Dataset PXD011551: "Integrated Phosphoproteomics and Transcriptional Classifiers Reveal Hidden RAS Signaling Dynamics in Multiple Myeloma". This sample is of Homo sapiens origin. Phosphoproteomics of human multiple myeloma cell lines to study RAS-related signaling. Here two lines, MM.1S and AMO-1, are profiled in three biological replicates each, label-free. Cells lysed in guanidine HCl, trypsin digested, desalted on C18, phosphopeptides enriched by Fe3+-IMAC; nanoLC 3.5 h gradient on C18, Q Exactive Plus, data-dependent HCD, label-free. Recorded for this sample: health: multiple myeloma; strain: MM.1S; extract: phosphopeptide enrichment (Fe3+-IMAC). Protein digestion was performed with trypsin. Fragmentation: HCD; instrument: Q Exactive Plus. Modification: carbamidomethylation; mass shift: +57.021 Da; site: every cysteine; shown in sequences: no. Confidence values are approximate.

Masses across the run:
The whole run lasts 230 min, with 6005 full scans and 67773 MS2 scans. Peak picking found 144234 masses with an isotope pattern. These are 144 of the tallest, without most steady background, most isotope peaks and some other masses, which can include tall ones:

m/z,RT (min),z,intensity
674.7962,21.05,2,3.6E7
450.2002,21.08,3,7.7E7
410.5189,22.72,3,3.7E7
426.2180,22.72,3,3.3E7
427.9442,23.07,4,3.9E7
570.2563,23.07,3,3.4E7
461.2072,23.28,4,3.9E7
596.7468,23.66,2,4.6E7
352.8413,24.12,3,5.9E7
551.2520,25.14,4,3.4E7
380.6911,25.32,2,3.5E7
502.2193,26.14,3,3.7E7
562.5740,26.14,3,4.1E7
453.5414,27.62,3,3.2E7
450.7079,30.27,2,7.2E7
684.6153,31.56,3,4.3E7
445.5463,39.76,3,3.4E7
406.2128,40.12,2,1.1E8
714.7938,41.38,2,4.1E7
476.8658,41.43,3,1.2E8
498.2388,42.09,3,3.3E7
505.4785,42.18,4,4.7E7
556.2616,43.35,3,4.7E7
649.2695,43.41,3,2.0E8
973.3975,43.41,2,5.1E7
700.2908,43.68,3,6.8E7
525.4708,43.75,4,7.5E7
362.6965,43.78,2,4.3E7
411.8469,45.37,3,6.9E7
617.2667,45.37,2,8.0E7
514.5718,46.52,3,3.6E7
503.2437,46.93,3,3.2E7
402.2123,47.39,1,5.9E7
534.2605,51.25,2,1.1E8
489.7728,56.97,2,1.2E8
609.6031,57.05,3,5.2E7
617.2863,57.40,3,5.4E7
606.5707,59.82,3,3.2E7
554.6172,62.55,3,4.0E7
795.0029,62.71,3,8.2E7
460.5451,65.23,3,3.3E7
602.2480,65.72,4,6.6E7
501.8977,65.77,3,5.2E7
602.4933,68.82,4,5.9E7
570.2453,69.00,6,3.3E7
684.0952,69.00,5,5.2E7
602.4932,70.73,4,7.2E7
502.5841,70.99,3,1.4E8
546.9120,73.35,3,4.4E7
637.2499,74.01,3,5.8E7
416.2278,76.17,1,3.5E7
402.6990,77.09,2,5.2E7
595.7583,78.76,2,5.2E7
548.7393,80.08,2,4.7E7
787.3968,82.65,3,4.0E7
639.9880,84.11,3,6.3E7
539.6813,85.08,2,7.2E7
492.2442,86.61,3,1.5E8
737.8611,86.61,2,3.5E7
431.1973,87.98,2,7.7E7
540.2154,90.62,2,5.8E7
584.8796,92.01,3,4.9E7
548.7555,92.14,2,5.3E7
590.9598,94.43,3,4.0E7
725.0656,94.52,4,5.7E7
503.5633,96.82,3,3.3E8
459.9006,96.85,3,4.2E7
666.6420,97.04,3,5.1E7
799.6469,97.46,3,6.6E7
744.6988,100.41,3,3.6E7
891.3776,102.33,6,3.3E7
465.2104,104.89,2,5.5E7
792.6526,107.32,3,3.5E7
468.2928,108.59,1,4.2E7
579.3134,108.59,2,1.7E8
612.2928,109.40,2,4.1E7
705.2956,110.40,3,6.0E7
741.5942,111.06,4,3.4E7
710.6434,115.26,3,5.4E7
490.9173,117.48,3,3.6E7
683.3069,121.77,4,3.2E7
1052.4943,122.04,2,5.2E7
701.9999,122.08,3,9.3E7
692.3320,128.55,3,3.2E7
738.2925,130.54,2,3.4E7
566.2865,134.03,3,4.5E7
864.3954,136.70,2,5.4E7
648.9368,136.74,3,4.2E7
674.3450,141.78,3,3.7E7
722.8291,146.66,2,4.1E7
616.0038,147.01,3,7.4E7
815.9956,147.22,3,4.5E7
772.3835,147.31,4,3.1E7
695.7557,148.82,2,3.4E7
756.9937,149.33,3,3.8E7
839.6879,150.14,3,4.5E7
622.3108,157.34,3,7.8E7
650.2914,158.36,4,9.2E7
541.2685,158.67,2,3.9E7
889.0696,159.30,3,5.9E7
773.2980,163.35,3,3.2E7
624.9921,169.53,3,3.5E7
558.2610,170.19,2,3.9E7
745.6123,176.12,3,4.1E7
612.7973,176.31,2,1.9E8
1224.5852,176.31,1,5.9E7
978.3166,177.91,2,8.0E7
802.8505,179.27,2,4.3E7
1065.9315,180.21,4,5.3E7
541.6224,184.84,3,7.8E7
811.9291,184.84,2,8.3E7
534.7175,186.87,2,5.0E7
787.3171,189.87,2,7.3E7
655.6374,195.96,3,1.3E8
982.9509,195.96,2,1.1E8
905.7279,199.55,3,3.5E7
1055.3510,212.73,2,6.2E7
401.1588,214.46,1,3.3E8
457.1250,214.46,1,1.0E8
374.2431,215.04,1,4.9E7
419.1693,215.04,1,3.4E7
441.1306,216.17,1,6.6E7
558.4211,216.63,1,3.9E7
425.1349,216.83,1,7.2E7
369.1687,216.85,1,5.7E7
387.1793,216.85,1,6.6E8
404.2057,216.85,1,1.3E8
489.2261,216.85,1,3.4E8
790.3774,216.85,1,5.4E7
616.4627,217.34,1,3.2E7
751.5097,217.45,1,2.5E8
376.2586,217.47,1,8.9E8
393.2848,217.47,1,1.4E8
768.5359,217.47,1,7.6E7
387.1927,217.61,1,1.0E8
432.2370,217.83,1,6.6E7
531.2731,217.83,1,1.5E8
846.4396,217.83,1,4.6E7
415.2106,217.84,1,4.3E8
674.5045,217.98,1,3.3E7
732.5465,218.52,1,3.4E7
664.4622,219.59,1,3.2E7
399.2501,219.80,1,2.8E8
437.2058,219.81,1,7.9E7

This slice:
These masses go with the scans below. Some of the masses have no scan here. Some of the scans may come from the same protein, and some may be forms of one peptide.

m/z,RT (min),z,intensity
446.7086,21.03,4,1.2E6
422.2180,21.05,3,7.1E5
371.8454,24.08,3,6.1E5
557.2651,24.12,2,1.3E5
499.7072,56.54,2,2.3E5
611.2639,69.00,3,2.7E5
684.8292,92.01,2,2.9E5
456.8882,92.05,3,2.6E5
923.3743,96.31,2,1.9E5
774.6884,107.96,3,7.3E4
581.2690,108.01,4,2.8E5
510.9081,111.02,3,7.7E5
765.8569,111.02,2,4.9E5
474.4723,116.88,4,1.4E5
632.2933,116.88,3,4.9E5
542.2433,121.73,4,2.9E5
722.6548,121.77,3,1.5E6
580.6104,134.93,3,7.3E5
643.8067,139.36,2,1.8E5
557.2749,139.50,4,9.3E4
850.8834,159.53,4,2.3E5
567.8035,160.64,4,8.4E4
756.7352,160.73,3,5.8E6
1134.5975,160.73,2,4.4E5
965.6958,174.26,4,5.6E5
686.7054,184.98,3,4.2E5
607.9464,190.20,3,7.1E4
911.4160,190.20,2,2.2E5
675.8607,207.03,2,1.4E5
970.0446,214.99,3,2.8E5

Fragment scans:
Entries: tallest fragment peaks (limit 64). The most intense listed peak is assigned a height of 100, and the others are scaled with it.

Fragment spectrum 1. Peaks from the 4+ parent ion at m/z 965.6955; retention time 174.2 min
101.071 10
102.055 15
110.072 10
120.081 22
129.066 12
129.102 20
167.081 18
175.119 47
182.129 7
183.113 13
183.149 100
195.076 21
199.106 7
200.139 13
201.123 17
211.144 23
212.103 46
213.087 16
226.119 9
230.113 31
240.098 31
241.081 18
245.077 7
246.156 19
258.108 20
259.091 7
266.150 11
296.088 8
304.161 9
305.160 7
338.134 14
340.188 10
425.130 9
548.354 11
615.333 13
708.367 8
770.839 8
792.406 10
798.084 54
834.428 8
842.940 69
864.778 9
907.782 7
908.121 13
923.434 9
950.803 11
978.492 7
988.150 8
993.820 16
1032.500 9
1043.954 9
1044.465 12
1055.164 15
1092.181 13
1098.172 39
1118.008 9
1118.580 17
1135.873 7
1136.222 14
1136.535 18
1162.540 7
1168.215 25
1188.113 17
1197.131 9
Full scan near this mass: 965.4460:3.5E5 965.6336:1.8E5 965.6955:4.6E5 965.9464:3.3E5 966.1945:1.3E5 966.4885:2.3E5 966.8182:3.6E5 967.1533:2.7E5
Hits:
- QEPIES[Phospho]DEEEAEPPREVEPGQRQPSEQELLFR with an M+2 precursor	very likely
Source protein: Histone deacetylase 4 (HDAC4, P56524)
Peaks accounted for: y1 (175.12), y4 (548.35), y9 (1118.58), y14++ (842.94), y20+++ (798.08), y22+++ (864.78), y23+++ (907.78), y24+++ (950.80), y25+++ (993.82), b2 (258.11), y2-NH3 (305.16), y14-NH3++ (834.43), y20-NH3++ (1188.11), b2-H2O (240.10), b2-NH3 (241.08), b3-NH3 (338.13), a1 (101.07), a2 (230.11), int EPI (340.19), int PPREVE (708.37), immonium E (102.06), immonium F (120.08), y23+++ 13C (908.12)

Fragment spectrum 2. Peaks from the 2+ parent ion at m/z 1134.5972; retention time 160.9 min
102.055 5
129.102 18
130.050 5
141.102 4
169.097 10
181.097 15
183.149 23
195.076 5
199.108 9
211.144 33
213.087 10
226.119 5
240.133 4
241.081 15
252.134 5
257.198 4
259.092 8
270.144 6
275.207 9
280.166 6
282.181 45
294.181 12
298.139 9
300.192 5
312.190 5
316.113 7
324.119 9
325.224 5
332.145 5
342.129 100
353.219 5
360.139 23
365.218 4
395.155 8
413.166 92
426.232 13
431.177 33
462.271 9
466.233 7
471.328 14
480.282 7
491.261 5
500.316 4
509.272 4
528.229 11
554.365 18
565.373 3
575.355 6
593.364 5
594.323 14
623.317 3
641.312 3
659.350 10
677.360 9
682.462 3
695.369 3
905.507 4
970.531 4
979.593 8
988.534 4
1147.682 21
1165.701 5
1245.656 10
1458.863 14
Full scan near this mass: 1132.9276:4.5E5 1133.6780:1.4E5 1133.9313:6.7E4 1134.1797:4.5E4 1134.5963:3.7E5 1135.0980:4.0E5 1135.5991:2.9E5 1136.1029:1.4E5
Hits:
- [Acetyl]-SETAPLAPTIPAPAEKT[Phospho]PVKK	near certain
Source protein: Histone H1.3 (H1-3, P16402)
Peaks accounted for: y2 (275.21), y4 (471.33), y11 (1245.66), b1 (130.05), b2 (259.09), b3 (360.14), b4 (431.18), b5 (528.23), b6 (641.31), y1-H2O (129.10), y2-H2O (257.20), y5-H3PO4 (554.37), y6-H3PO4 (682.46), y9-H3PO4 (979.59), y11-H3PO4 (1147.68), y14-H3PO4 (1458.86), b2-H2O (241.08), b3-H2O (342.13), b4-H2O (413.17), a1 (102.06), a3 (332.15), int AP-CO (141.10), int AP (169.10), int PT-H2O (181.10), int PL-CO (183.15), int PT (199.11), int PL (211.14), int APA (240.13), int TAP-H2O (252.13), int TAP (270.14), int APL (282.18), int PTI-H2O (294.18), int PAE (298.14), int PTI (312.19), int PVK (325.22), int APLA (353.22), int PAEK (426.23), int PLAPT (480.28), int PLAPTI (593.36), int PAPAEK (594.32)

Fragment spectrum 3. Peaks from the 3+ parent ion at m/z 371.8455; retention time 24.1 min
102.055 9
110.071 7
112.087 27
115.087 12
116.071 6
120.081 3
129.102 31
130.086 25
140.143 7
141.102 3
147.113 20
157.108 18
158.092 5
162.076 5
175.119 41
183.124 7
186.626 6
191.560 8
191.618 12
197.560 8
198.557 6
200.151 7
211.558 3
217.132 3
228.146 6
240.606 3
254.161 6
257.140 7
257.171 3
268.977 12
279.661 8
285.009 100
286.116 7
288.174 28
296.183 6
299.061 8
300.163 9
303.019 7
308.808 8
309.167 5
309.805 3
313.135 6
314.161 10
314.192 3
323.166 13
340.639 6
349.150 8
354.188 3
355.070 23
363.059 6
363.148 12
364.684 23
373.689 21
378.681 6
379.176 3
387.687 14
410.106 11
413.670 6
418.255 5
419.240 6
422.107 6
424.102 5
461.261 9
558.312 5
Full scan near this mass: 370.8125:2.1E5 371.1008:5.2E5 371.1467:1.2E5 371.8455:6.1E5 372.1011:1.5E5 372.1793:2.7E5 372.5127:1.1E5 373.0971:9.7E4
Hits:
- RRS[Phospho]MNEIK	near certain
Source protein: Lysine-specific demethylase 9 (RSBN1, Q5VWQ0)
Peaks accounted for: y1 (147.11), b2++ (157.11), b3++ (240.61), b5++ (363.15), y1-H2O (129.10), y1-NH3 (130.09), b2-NH3 (296.18), b3-H3PO4++ (191.62), b4-H3PO4++ (257.14), b5-H3PO4++ (314.16), b6-H3PO4++ (378.68), immonium E (102.06), immonium R-NH3 (112.09)

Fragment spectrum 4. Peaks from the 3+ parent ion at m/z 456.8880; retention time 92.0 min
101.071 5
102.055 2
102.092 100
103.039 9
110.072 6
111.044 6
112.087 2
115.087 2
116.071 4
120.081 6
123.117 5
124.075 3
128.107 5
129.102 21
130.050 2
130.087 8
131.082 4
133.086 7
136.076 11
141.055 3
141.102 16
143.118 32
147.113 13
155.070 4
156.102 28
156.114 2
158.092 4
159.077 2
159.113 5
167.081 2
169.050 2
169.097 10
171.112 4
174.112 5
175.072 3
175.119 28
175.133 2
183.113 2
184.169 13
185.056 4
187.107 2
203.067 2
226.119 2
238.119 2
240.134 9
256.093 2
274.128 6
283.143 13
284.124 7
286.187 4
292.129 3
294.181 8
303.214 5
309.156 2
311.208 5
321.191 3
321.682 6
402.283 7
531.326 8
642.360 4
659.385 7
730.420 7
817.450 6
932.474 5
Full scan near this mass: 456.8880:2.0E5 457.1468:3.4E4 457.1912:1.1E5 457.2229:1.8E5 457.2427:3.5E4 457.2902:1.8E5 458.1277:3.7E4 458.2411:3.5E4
Hits:
- GLS[Phospho]VDSAQEVKR	near certain
Source protein: Transformation/transcription domain-associated protein (TRRAP, Q9Y4A5)
Peaks accounted for: y1 (175.12), y2 (303.21), y3 (402.28), y4 (531.33), y5 (659.39), y6 (730.42), y7 (817.45), y8 (932.47), b2 (171.11), y1-NH3 (158.09), y2-NH3 (286.19), y5-NH3 (642.36), y5-H2O++ (321.19), y5-NH3++ (321.68), b3-H3PO4 (240.13), a2 (143.12), immonium Q (101.07), immonium E (102.06), immonium R-NH3 (112.09)

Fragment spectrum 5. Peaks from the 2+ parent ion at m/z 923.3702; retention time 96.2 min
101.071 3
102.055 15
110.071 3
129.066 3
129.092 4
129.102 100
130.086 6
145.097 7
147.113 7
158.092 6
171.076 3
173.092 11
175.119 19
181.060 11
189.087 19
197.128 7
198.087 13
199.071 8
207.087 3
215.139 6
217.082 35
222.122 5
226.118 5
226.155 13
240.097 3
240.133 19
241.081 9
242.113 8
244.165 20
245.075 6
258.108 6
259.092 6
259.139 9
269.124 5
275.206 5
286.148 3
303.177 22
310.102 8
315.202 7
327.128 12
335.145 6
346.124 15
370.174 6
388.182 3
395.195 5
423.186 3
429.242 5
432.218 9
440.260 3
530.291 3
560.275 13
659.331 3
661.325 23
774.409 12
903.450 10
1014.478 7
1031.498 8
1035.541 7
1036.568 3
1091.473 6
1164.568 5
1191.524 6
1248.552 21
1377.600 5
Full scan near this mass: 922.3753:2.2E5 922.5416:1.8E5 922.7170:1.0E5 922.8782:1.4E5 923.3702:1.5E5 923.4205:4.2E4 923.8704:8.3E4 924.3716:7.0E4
Hits:
- SEEIS[Phospho]ESESEETNAPK	likely
- SEEISESES[Phospho]EETNAPK	long shot
- SEEISES[Phospho]ESEETNAPK	long shot
Source protein: Atrophin-1 (ATN1, P54259)
Peaks accounted for (top candidate): y1 (147.11), y2 (244.17), y3 (315.20), y4 (429.24), y5 (530.29), y6 (659.33), y10 (1091.47), b2 (217.08), b3 (346.12), y1-H2O (129.10), y1-NH3 (130.09), y2-H2O (226.16), b2-H2O (199.07), a2 (189.09), immonium E (102.06)

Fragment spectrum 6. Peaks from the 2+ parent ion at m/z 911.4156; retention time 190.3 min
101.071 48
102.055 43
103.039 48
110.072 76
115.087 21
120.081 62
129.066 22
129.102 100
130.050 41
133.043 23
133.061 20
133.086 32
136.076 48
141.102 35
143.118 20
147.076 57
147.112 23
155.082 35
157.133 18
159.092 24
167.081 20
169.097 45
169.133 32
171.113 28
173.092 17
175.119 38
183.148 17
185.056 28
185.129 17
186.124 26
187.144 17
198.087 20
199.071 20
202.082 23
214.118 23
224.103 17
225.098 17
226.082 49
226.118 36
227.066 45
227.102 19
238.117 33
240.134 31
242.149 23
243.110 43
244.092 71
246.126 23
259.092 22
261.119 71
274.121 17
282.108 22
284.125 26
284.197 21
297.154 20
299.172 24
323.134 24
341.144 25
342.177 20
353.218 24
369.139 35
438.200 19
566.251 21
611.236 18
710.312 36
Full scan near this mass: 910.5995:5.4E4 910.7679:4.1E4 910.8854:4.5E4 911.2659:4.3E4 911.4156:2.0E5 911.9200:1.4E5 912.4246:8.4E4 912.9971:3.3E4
Hits:
- LGLQCLPS[Phospho]DGVQNVNQ	very likely
Source protein: Reduced folate transporter (SLC19A1, P41440)
Peaks accounted for: y1 (147.08), y2 (261.12), b2 (171.11), b3 (284.20), y1-H2O (129.07), y1-NH3 (130.05), y2-H2O (243.11), y2-NH3 (244.09), y3-H2O (342.18), a2 (143.12), immonium Q (101.07), immonium C(cam) (133.04)

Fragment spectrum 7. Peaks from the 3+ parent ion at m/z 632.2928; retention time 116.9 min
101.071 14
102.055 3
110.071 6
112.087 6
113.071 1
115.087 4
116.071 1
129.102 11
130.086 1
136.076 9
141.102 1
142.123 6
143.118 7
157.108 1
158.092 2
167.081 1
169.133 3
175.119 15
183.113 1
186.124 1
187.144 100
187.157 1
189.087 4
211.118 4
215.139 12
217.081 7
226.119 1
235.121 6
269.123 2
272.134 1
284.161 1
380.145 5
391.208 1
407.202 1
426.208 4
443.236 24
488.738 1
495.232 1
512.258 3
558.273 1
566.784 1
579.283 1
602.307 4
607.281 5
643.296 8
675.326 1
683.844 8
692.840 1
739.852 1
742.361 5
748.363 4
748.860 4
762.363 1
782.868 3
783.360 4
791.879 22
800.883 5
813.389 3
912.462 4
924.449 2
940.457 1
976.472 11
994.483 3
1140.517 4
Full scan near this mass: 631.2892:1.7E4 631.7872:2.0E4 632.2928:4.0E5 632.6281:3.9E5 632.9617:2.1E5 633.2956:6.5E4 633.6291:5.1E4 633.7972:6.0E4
Hits:
- TLSEYARPHVMS[Phospho]PGNR	near certain
Source protein: Atrophin-1 (ATN1, P54259)
Peaks accounted for: y1 (175.12), y4 (443.24), b2 (215.14), y1-H2O (157.11), y1-NH3 (158.09), y2-NH3 (272.13), y4-NH3 (426.21), y5-H3PO4 (512.26), y6-H3PO4 (643.30), y7-H3PO4 (742.36), y9-H3PO4 (976.47), y9-H3PO4++ (488.74), y10-H3PO4++ (566.78), y11-H3PO4++ (602.31), y12-H3PO4++ (683.84), y13-H3PO4++ (748.36), y14-H3PO4++ (791.88), b3-H2O (284.16), a2 (187.14), int SE-CO (189.09), int SE (217.08), int PH (235.12), int PGN (269.12), int SEY (380.15), int YAR (391.21), immonium E (102.06), immonium H (110.07), immonium R-NH3 (112.09), immonium Y (136.08), y13-H3PO4++ 13C (748.86)

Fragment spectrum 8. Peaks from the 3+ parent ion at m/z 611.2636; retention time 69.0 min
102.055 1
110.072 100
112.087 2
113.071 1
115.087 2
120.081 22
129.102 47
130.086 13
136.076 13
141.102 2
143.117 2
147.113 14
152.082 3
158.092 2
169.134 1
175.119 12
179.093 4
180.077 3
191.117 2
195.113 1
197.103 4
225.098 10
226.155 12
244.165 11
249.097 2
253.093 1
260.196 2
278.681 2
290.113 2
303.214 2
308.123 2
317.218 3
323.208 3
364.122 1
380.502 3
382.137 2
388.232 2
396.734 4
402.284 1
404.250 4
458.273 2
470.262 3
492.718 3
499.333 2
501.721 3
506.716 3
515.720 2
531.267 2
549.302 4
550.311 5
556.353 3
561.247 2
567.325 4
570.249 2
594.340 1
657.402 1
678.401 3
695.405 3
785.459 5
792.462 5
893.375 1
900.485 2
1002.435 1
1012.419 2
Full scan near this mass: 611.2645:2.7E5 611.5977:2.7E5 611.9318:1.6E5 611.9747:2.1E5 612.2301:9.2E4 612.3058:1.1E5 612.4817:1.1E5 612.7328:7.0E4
Hits:
- HSGSDRSSFS[Phospho]HYSGLK	toss-up
- HSGSDRSS[Phospho]FSHYSGLK	long shot
- HSGSDRS[Phospho]SFSHYSGLK	long shot
- HSGS[Phospho]DRSSFSHYSGLK	long shot
Source protein: SERPINE1 mRNA-binding protein 1 (SERBP1, Q8NC51)
Peaks accounted for (top candidate): y1 (147.11), y2 (260.20), y3 (317.22), y4 (404.25), b2 (225.10), y1-H2O (129.10), y1-NH3 (130.09), y5-H2O (549.30), b10-H3PO4++ (515.72), a2 (197.10), int YSG-H2O (290.11), int YSG (308.12), immonium H (110.07), immonium R-NH3 (112.09), immonium F (120.08), immonium Y (136.08)

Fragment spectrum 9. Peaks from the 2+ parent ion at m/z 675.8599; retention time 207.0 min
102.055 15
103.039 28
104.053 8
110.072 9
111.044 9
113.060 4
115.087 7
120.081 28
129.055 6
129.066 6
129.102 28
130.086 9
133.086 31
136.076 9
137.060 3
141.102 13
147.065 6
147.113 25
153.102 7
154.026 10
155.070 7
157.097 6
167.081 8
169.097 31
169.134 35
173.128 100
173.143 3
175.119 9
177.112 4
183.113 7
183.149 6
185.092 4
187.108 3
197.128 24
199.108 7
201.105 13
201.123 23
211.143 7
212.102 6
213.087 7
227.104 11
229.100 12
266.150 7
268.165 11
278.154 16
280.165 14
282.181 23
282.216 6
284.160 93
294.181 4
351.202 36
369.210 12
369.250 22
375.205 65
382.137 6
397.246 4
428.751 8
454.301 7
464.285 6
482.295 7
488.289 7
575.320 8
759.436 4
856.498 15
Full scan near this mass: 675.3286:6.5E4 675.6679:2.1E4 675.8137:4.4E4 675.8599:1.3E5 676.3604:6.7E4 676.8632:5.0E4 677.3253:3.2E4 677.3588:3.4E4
Hits:
- SLT[Phospho]LPALSLPMK	very likely
- S[Phospho]LTLPALSLPMK	long shot
Source protein: Rho GTPase-activating protein 31 (ARHGAP31, Q2M1Z3)
Peaks accounted for (top candidate): y1 (147.11), y2 (278.15), y3 (375.21), y4 (488.29), y5 (575.32), y7 (759.44), y8 (856.50), y8++ (428.75), b2 (201.12), b3 (382.14), y1-H2O (129.10), y1-NH3 (130.09), b2-H2O (183.11), b3-H3PO4 (284.16), b4-H3PO4 (397.25), a2 (173.13), int PA-CO (141.10), int PA (169.10), int LP-CO (183.15), int PM-CO (201.11), int LP (211.14), int PM (229.10), int LPA (282.18), int PALS (369.21), int PALSL (482.30), immonium M (104.05)

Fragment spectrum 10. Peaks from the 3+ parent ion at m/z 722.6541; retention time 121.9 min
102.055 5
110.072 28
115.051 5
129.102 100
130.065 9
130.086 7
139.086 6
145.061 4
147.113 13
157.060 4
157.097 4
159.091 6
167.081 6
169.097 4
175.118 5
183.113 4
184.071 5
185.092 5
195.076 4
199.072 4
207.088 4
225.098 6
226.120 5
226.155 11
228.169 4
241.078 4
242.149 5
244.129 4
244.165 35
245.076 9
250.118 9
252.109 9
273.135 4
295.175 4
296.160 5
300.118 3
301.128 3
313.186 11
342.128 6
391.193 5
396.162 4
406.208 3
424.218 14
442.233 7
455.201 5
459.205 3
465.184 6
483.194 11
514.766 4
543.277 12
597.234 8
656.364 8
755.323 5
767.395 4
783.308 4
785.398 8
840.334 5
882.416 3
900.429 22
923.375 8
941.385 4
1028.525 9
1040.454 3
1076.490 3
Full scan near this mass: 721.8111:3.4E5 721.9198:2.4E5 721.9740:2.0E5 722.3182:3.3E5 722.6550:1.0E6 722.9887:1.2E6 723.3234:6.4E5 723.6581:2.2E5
Hits:
- GGSGSHNWGTVKDELTES[Phospho]PK	near certain
Source protein: SERPINE1 mRNA-binding protein 1 (SERBP1, Q8NC51)
Peaks accounted for: y1 (147.11), y2 (244.17), b2 (115.05), b6 (483.19), b7 (597.23), b8 (783.31), b9 (840.33), b10 (941.39), b11 (1040.45), y1-H2O (129.10), y1-NH3 (130.09), y2-H2O (226.16), y3-H3PO4 (313.19), y3-H3PO4++ (157.10), y4-H3PO4 (442.23), y5-H3PO4 (543.28), y6-H3PO4 (656.36), y7-H3PO4 (785.40), y8-H3PO4 (900.43), y9-H3PO4 (1028.53), y9-H3PO4++ (514.77), b3-H2O (184.07), b6-H2O (465.18), b10-H2O (923.38), a6 (455.20), a8 (755.32), int GS (145.06), int SH-H2O (207.09), int SH (225.10), int VK (228.17), int KD (244.13), int DE (245.08), int HN (252.11), int NW-CO (273.14), int NW (301.13), int GSHN (396.16), int DELT (459.21), immonium E (102.06), immonium H (110.07), immonium W (159.09)

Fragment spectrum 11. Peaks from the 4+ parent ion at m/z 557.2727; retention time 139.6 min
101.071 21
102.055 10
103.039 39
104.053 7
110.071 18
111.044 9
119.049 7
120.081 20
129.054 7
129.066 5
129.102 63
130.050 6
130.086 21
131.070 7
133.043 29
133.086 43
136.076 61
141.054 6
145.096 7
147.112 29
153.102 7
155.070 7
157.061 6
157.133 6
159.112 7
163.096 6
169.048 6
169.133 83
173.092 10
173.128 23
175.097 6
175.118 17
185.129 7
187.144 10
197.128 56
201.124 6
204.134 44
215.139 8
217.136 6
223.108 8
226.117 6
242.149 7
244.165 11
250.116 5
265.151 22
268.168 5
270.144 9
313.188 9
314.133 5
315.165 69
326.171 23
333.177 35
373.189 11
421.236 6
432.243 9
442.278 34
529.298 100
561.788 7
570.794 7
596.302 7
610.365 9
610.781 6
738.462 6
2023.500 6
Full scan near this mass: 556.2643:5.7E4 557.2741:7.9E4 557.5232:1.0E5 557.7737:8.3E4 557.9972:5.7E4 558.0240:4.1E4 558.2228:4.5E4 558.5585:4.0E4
Hits:
- ATIRPAKS[Phospho]MDSLCSVPVEGK	toss-up
- ATIRPAKSMDS[Phospho]LCSVPVEGK	toss-up
- ATIRPAKSMDSLCS[Phospho]VPVEGK	long shot
Source protein: Rho GTPase-activating protein 31 (ARHGAP31, Q2M1Z3)
Peaks accounted for (top candidate): y1 (147.11), y2 (204.13), y3 (333.18), y4 (432.24), y5 (529.30), y5++ (265.15), b2 (173.09), b4 (442.28), b6 (610.37), b7 (738.46), y1-H2O (129.10), y1-NH3 (130.09), y3-H2O (315.17), b3-H2O (268.17), b11-H3PO4++ (570.79), b11-H2O++ (610.78), a2 (145.10), int PVE (326.17), immonium E (102.06), immonium M (104.05), immonium C(cam) (133.04)

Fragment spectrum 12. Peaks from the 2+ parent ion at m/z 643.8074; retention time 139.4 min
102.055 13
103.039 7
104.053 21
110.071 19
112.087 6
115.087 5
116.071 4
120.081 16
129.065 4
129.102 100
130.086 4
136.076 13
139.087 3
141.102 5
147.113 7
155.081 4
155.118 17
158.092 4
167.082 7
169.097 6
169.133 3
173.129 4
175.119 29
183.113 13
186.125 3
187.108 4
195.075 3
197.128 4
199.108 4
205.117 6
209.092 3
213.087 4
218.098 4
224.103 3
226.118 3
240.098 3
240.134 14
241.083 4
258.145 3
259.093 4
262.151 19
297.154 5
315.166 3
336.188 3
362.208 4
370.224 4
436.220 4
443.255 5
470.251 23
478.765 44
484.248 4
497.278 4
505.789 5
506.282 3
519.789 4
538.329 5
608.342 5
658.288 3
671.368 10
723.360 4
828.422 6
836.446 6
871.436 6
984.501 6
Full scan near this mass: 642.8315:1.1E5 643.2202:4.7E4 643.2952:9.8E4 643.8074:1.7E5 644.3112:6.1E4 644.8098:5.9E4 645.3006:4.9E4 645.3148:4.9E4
Hits:
- KGEKLDMS[Phospho]LVS	very likely
Source protein: Centromere protein O (CENPO, Q9BU64)
Peaks accounted for: y2 (205.12), b2 (186.13), b3 (315.17), b4 (443.26), b6 (671.37), b6++ (336.19), y2-H2O (187.11), b2-NH3 (169.10), b3-H2O (297.15), b5-H2O (538.33), b8-H3PO4 (871.44), b8-H3PO4++ (436.22), b9-H3PO4 (984.50), immonium E (102.06), immonium M (104.05)

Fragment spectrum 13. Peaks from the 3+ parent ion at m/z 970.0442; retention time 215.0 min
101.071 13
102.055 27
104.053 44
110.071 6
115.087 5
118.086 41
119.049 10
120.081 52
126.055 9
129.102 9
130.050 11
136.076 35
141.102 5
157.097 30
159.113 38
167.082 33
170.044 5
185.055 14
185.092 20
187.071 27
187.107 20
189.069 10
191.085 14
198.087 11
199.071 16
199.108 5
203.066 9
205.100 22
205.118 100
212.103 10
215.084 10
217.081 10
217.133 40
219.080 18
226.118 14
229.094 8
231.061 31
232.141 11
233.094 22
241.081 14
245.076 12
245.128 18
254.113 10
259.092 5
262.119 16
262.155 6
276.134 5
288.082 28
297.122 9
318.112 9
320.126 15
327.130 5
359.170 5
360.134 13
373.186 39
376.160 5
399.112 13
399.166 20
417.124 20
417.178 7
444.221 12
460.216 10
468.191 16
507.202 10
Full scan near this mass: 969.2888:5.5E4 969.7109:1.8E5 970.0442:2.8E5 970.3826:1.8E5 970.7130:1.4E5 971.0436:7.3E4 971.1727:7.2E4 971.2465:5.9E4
Hits:
- DDGEMGGNFLNPFQSESYS[Phospho]PSMTMSV with an M+1 precursor	long shot
- DDGEMGGNFLNPFQSESYSPS[Phospho]MTMSV with an M+1 precursor	long shot
Source protein: Single-stranded DNA-binding protein 2 (SSBP2, P81877), if the peptide is right
Peaks accounted for (top candidate): y1 (118.09), y2 (205.12), b2 (231.06), b3 (288.08), b4 (417.12), y2-H2O (187.11), b4-H2O (399.11), a2 (203.07), int GGN (229.09), int GEM (318.11), int SMT (320.13), int NPF (359.17), int MGGN (360.13), int PFQ (373.19), int GGNF (376.16), int PSMT (417.18), int PFQS (460.22), immonium Q (101.07), immonium E (102.06), immonium M (104.05), immonium F (120.08), immonium Y (136.08)

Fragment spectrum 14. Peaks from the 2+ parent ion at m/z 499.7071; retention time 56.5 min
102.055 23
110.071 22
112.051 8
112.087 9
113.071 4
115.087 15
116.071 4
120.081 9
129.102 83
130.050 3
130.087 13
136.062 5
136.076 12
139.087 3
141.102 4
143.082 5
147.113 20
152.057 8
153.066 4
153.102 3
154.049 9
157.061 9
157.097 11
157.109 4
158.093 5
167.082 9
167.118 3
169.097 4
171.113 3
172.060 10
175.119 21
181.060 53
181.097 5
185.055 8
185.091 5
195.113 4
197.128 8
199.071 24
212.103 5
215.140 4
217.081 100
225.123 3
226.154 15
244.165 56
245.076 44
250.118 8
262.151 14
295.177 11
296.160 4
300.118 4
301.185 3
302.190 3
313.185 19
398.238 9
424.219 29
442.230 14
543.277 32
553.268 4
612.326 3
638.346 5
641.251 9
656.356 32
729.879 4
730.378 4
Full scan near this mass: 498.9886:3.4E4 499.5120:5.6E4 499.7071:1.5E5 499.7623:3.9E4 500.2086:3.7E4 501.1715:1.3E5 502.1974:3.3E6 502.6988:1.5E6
Hits:
- DELTES[Phospho]PK	near certain
Source protein: SERPINE1 mRNA-binding protein 1 (SERBP1, Q8NC51)
Peaks accounted for: y1 (147.11), y2 (244.17), y5 (641.25), b2 (245.08), y1-H2O (129.10), y1-NH3 (130.09), y2-H2O (226.15), y3-H3PO4 (313.19), y4-H3PO4 (442.23), y5-H3PO4 (543.28), y6-H3PO4 (656.36), a2 (217.08), immonium E (102.06)

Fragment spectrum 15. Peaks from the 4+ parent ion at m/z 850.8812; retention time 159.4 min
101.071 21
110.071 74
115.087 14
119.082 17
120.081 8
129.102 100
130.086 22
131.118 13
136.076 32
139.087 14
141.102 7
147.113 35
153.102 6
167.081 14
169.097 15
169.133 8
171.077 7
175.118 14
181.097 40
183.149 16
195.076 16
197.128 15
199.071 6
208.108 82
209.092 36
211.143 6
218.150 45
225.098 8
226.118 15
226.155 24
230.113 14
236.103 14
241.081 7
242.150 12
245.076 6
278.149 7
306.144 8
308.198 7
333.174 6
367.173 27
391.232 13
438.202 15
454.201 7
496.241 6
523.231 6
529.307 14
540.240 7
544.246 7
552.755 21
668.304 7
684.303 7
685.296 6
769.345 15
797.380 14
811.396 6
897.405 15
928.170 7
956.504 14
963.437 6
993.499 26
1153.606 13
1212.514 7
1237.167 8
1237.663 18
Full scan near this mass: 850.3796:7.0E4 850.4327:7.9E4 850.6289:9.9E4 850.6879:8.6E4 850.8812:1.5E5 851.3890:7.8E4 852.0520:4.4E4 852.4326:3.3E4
Hits:
- TQHSSLDQSS[Phospho]PPQSGVSTSYNHPVLGMYDAK with an M+2 precursor	toss-up
- TQHSSLDQSSPPQSGVSTSY[Phospho]NHPVLGMYDAK with an M+2 precursor	long shot
- TQHSSLDQS[Phospho]SPPQSGVSTSYNHPVLGMYDAK with an M+2 precursor	long shot
- TQHSSLDQSSPPQSGVS[Phospho]TSYNHPVLGMYDAK with an M+2 precursor	long shot
Source protein: Histone deacetylase 4 (HDAC4, P56524), if the peptide is right
Peaks accounted for (top candidate): y1 (147.11), y2 (218.15), y3 (333.17), y4 (496.24), y6 (684.30), y7 (797.38), y9 (993.50), b2 (230.11), b3 (367.17), b4 (454.20), b7 (769.35), b8 (897.41), y1-H2O (129.10), y1-NH3 (130.09), b5-H2O (523.23), immonium Q (101.07), immonium H (110.07), immonium Y (136.08)

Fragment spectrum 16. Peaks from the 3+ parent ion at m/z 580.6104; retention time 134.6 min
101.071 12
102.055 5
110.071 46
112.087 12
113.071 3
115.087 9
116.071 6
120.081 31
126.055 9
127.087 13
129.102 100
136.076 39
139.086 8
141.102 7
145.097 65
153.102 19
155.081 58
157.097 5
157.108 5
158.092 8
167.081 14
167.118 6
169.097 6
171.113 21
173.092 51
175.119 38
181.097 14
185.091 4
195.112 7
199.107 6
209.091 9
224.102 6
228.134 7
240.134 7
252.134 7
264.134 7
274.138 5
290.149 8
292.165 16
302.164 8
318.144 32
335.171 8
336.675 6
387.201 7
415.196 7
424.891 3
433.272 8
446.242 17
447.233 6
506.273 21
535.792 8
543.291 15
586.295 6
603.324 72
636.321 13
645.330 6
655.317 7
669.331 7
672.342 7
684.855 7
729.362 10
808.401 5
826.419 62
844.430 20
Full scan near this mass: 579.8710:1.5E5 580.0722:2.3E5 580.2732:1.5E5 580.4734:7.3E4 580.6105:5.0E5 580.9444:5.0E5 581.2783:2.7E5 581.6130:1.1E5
Hits:
- TATPPGYKPGS[Phospho]PPSFR	near certain
Source protein: Atrophin-1 (ATN1, P54259)
Peaks accounted for: y1 (175.12), y4 (506.27), y5 (603.32), y5++ (302.16), b2 (173.09), b3 (274.14), y1-H2O (157.11), y1-NH3 (158.09), y5-NH3 (586.30), y6-H3PO4 (672.34), y6-H3PO4++ (336.68), y7-H3PO4 (729.36), y8-H3PO4 (826.42), y13-H3PO4++ (684.86), b2-H2O (155.08), a2 (145.10), int PS-CO (157.10), int PS-H2O (167.08), int PP-CO (167.12), int TP-CO (171.11), int TP-H2O (181.10), int PS (185.09), int PP (195.11), int TP (199.11), int PPG (252.13), int YK (292.17), int PGY (318.14), int PPGY (415.20), int PGYK (446.24), int PPGYK (543.29), immonium R-NH3 (112.09), immonium F (120.08), immonium Y (136.08)

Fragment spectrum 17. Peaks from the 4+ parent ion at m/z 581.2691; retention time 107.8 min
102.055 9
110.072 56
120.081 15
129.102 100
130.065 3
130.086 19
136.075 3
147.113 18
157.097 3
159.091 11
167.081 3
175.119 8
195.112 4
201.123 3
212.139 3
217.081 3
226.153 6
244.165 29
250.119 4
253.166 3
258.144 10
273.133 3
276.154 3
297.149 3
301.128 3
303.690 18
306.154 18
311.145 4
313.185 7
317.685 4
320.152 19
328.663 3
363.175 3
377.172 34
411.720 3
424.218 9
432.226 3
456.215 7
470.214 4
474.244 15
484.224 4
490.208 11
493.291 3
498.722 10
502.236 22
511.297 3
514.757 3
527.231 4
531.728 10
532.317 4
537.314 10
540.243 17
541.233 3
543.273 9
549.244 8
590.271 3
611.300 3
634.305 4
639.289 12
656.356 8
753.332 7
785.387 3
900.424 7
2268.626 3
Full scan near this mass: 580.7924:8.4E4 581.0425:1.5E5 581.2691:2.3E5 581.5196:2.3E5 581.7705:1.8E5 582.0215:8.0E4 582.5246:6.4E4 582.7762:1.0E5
Compared with scan 10, the neutral mass is about 156.11 Da heavier. Recurring here: that scan's y1 and y2. Moved by the same mass: that scan's b6 to 639.29 (b7 here), b7 to 753.33 (b8 here).
Hits:
- RGGSGSHNWGTVKDELTES[Phospho]PK	near certain
Source protein: SERPINE1 mRNA-binding protein 1 (SERBP1, Q8NC51)
Peaks accounted for: y1 (147.11), y2 (244.17), b6 (502.24), b7 (639.29), b7++ (320.15), b8 (753.33), b8++ (377.17), b9++ (470.21), b10++ (498.72), b11++ (549.24), y1-H2O (129.10), y1-NH3 (130.09), y2-H2O (226.15), y3-H3PO4 (313.19), y3-H3PO4++ (157.10), y5-H3PO4 (543.27), y6-H3PO4 (656.36), y8-H3PO4 (900.42), b6-H2O (484.22), b7-H2O++ (311.15), b10-NH3++ (490.21), b11-H2O++ (540.24), b12-NH3++ (590.27), a6 (474.24), a7 (611.30), int TV (201.12), int GTV (258.14), int NW-CO (273.13), int NW (301.13), immonium E (102.06), immonium H (110.07), immonium W (159.09)

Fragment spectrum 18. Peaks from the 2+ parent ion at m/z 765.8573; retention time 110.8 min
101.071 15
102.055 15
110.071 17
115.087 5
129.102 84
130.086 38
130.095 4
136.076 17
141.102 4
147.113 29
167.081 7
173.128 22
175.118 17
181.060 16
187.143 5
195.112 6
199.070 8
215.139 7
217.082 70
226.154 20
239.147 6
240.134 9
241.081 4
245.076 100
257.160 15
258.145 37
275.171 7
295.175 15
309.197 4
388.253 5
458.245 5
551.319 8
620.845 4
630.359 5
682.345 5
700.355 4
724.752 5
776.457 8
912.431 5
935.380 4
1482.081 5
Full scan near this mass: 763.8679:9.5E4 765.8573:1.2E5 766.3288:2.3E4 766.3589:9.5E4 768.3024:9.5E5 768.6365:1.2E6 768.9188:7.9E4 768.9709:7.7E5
Compared with scan 14, the neutral mass is about 532.30 Da heavier. The peaks in common include that scan's b2 and y1. Shifted by that mass: scan 14's y2 to 776.46 (y6 here).
Hits:
- DELTES[Phospho]PKYIQK	very likely
- DELT[Phospho]ESPKYIQK	long shot
Source protein: SERPINE1 mRNA-binding protein 1 (SERBP1, Q8NC51)
Peaks accounted for (top candidate): y1 (147.11), y2 (275.17), y3 (388.25), y4 (551.32), y6 (776.46), b2 (245.08), y1-H2O (129.10), y1-NH3 (130.09), y2-H2O (257.16), y2-NH3 (258.15), a2 (217.08), int LT-CO (187.14), int LT (215.14), int PK (226.15), int PKYIQ (630.36), immonium Q (101.07), immonium E (102.06), immonium Y (136.08)

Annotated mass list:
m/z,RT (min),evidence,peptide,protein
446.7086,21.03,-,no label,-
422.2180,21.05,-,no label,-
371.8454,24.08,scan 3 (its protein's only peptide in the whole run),RRS[Phospho]MNEIK,RSBN1 (rests on one peptide)
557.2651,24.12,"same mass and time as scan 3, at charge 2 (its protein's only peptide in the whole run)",RRS[Phospho]MNEIK,RSBN1 (rests on one peptide)
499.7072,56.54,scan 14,DELTES[Phospho]PK,SERBP1
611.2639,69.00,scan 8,HSGSDRSSFS[Phospho]HYSGLK (site uncertain),SERBP1
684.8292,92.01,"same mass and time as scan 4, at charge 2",GLS[Phospho]VDSAQEVKR,TRRAP
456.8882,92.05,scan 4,GLS[Phospho]VDSAQEVKR,TRRAP
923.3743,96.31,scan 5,SEEIS[Phospho]ESESEETNAPK (site uncertain),ATN1
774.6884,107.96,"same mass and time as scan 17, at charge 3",RGGSGSHNWGTVKDELTES[Phospho]PK,SERBP1
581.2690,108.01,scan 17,RGGSGSHNWGTVKDELTES[Phospho]PK,SERBP1
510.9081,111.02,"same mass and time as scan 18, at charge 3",DELTES[Phospho]PKYIQK (site uncertain),SERBP1
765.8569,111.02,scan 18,DELTES[Phospho]PKYIQK (site uncertain),SERBP1
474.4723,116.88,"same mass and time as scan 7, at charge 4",TLSEYARPHVMS[Phospho]PGNR,ATN1
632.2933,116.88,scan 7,TLSEYARPHVMS[Phospho]PGNR,ATN1
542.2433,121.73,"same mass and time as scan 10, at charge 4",GGSGSHNWGTVKDELTES[Phospho]PK,SERBP1
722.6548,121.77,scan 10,GGSGSHNWGTVKDELTES[Phospho]PK,SERBP1
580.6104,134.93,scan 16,TATPPGYKPGS[Phospho]PPSFR,ATN1
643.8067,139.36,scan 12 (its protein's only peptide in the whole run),KGEKLDMS[Phospho]LVS,CENPO (rests on one peptide)
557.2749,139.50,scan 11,ATIRPAKS[Phospho]MDSLCSVPVEGK (site uncertain),ARHGAP31
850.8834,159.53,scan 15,TQHSSLDQSS[Phospho]PPQSGVSTSYNHPVLGMYDAK with an M+2 precursor (uncertain),"HDAC4, if the peptide is right"
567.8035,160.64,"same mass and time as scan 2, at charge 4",[Acetyl]-SETAPLAPTIPAPAEKT[Phospho]PVKK,H1-3
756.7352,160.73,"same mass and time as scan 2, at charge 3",[Acetyl]-SETAPLAPTIPAPAEKT[Phospho]PVKK,H1-3
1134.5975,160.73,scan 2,[Acetyl]-SETAPLAPTIPAPAEKT[Phospho]PVKK,H1-3
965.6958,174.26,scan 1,QEPIES[Phospho]DEEEAEPPREVEPGQRQPSEQELLFR with an M+2 precursor,HDAC4
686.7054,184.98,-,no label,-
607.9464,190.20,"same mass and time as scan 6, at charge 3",LGLQCLPS[Phospho]DGVQNVNQ,SLC19A1
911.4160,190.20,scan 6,LGLQCLPS[Phospho]DGVQNVNQ,SLC19A1
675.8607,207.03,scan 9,SLT[Phospho]LPALSLPMK (site uncertain),ARHGAP31
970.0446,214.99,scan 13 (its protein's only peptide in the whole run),DDGEMGGNFLNPFQSESYS[Phospho]PSMTMSV with an M+1 precursor (only a guess),"SSBP2, if the peptide is right (rests on one peptide)"

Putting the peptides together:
- Scans 5, 7 and 16: 3 peptides of Atrophin-1 (ATN1, P54259). These scans cover residues 73-88, 651-666 and 885-900 of its 1190 residues.
- Scans 8, 10, 14, 17 and 18: 5 peptides of SERPINE1 mRNA-binding protein 1 (SERBP1, Q8NC51). These scans cover residues 196-211 and 216-240 of its 408 residues.
- Scans 9 and 11: 2 peptides of Rho GTPase-activating protein 31 (ARHGAP31, Q2M1Z3). These scans cover residues 235-246 and 339-358 of its 1444 residues.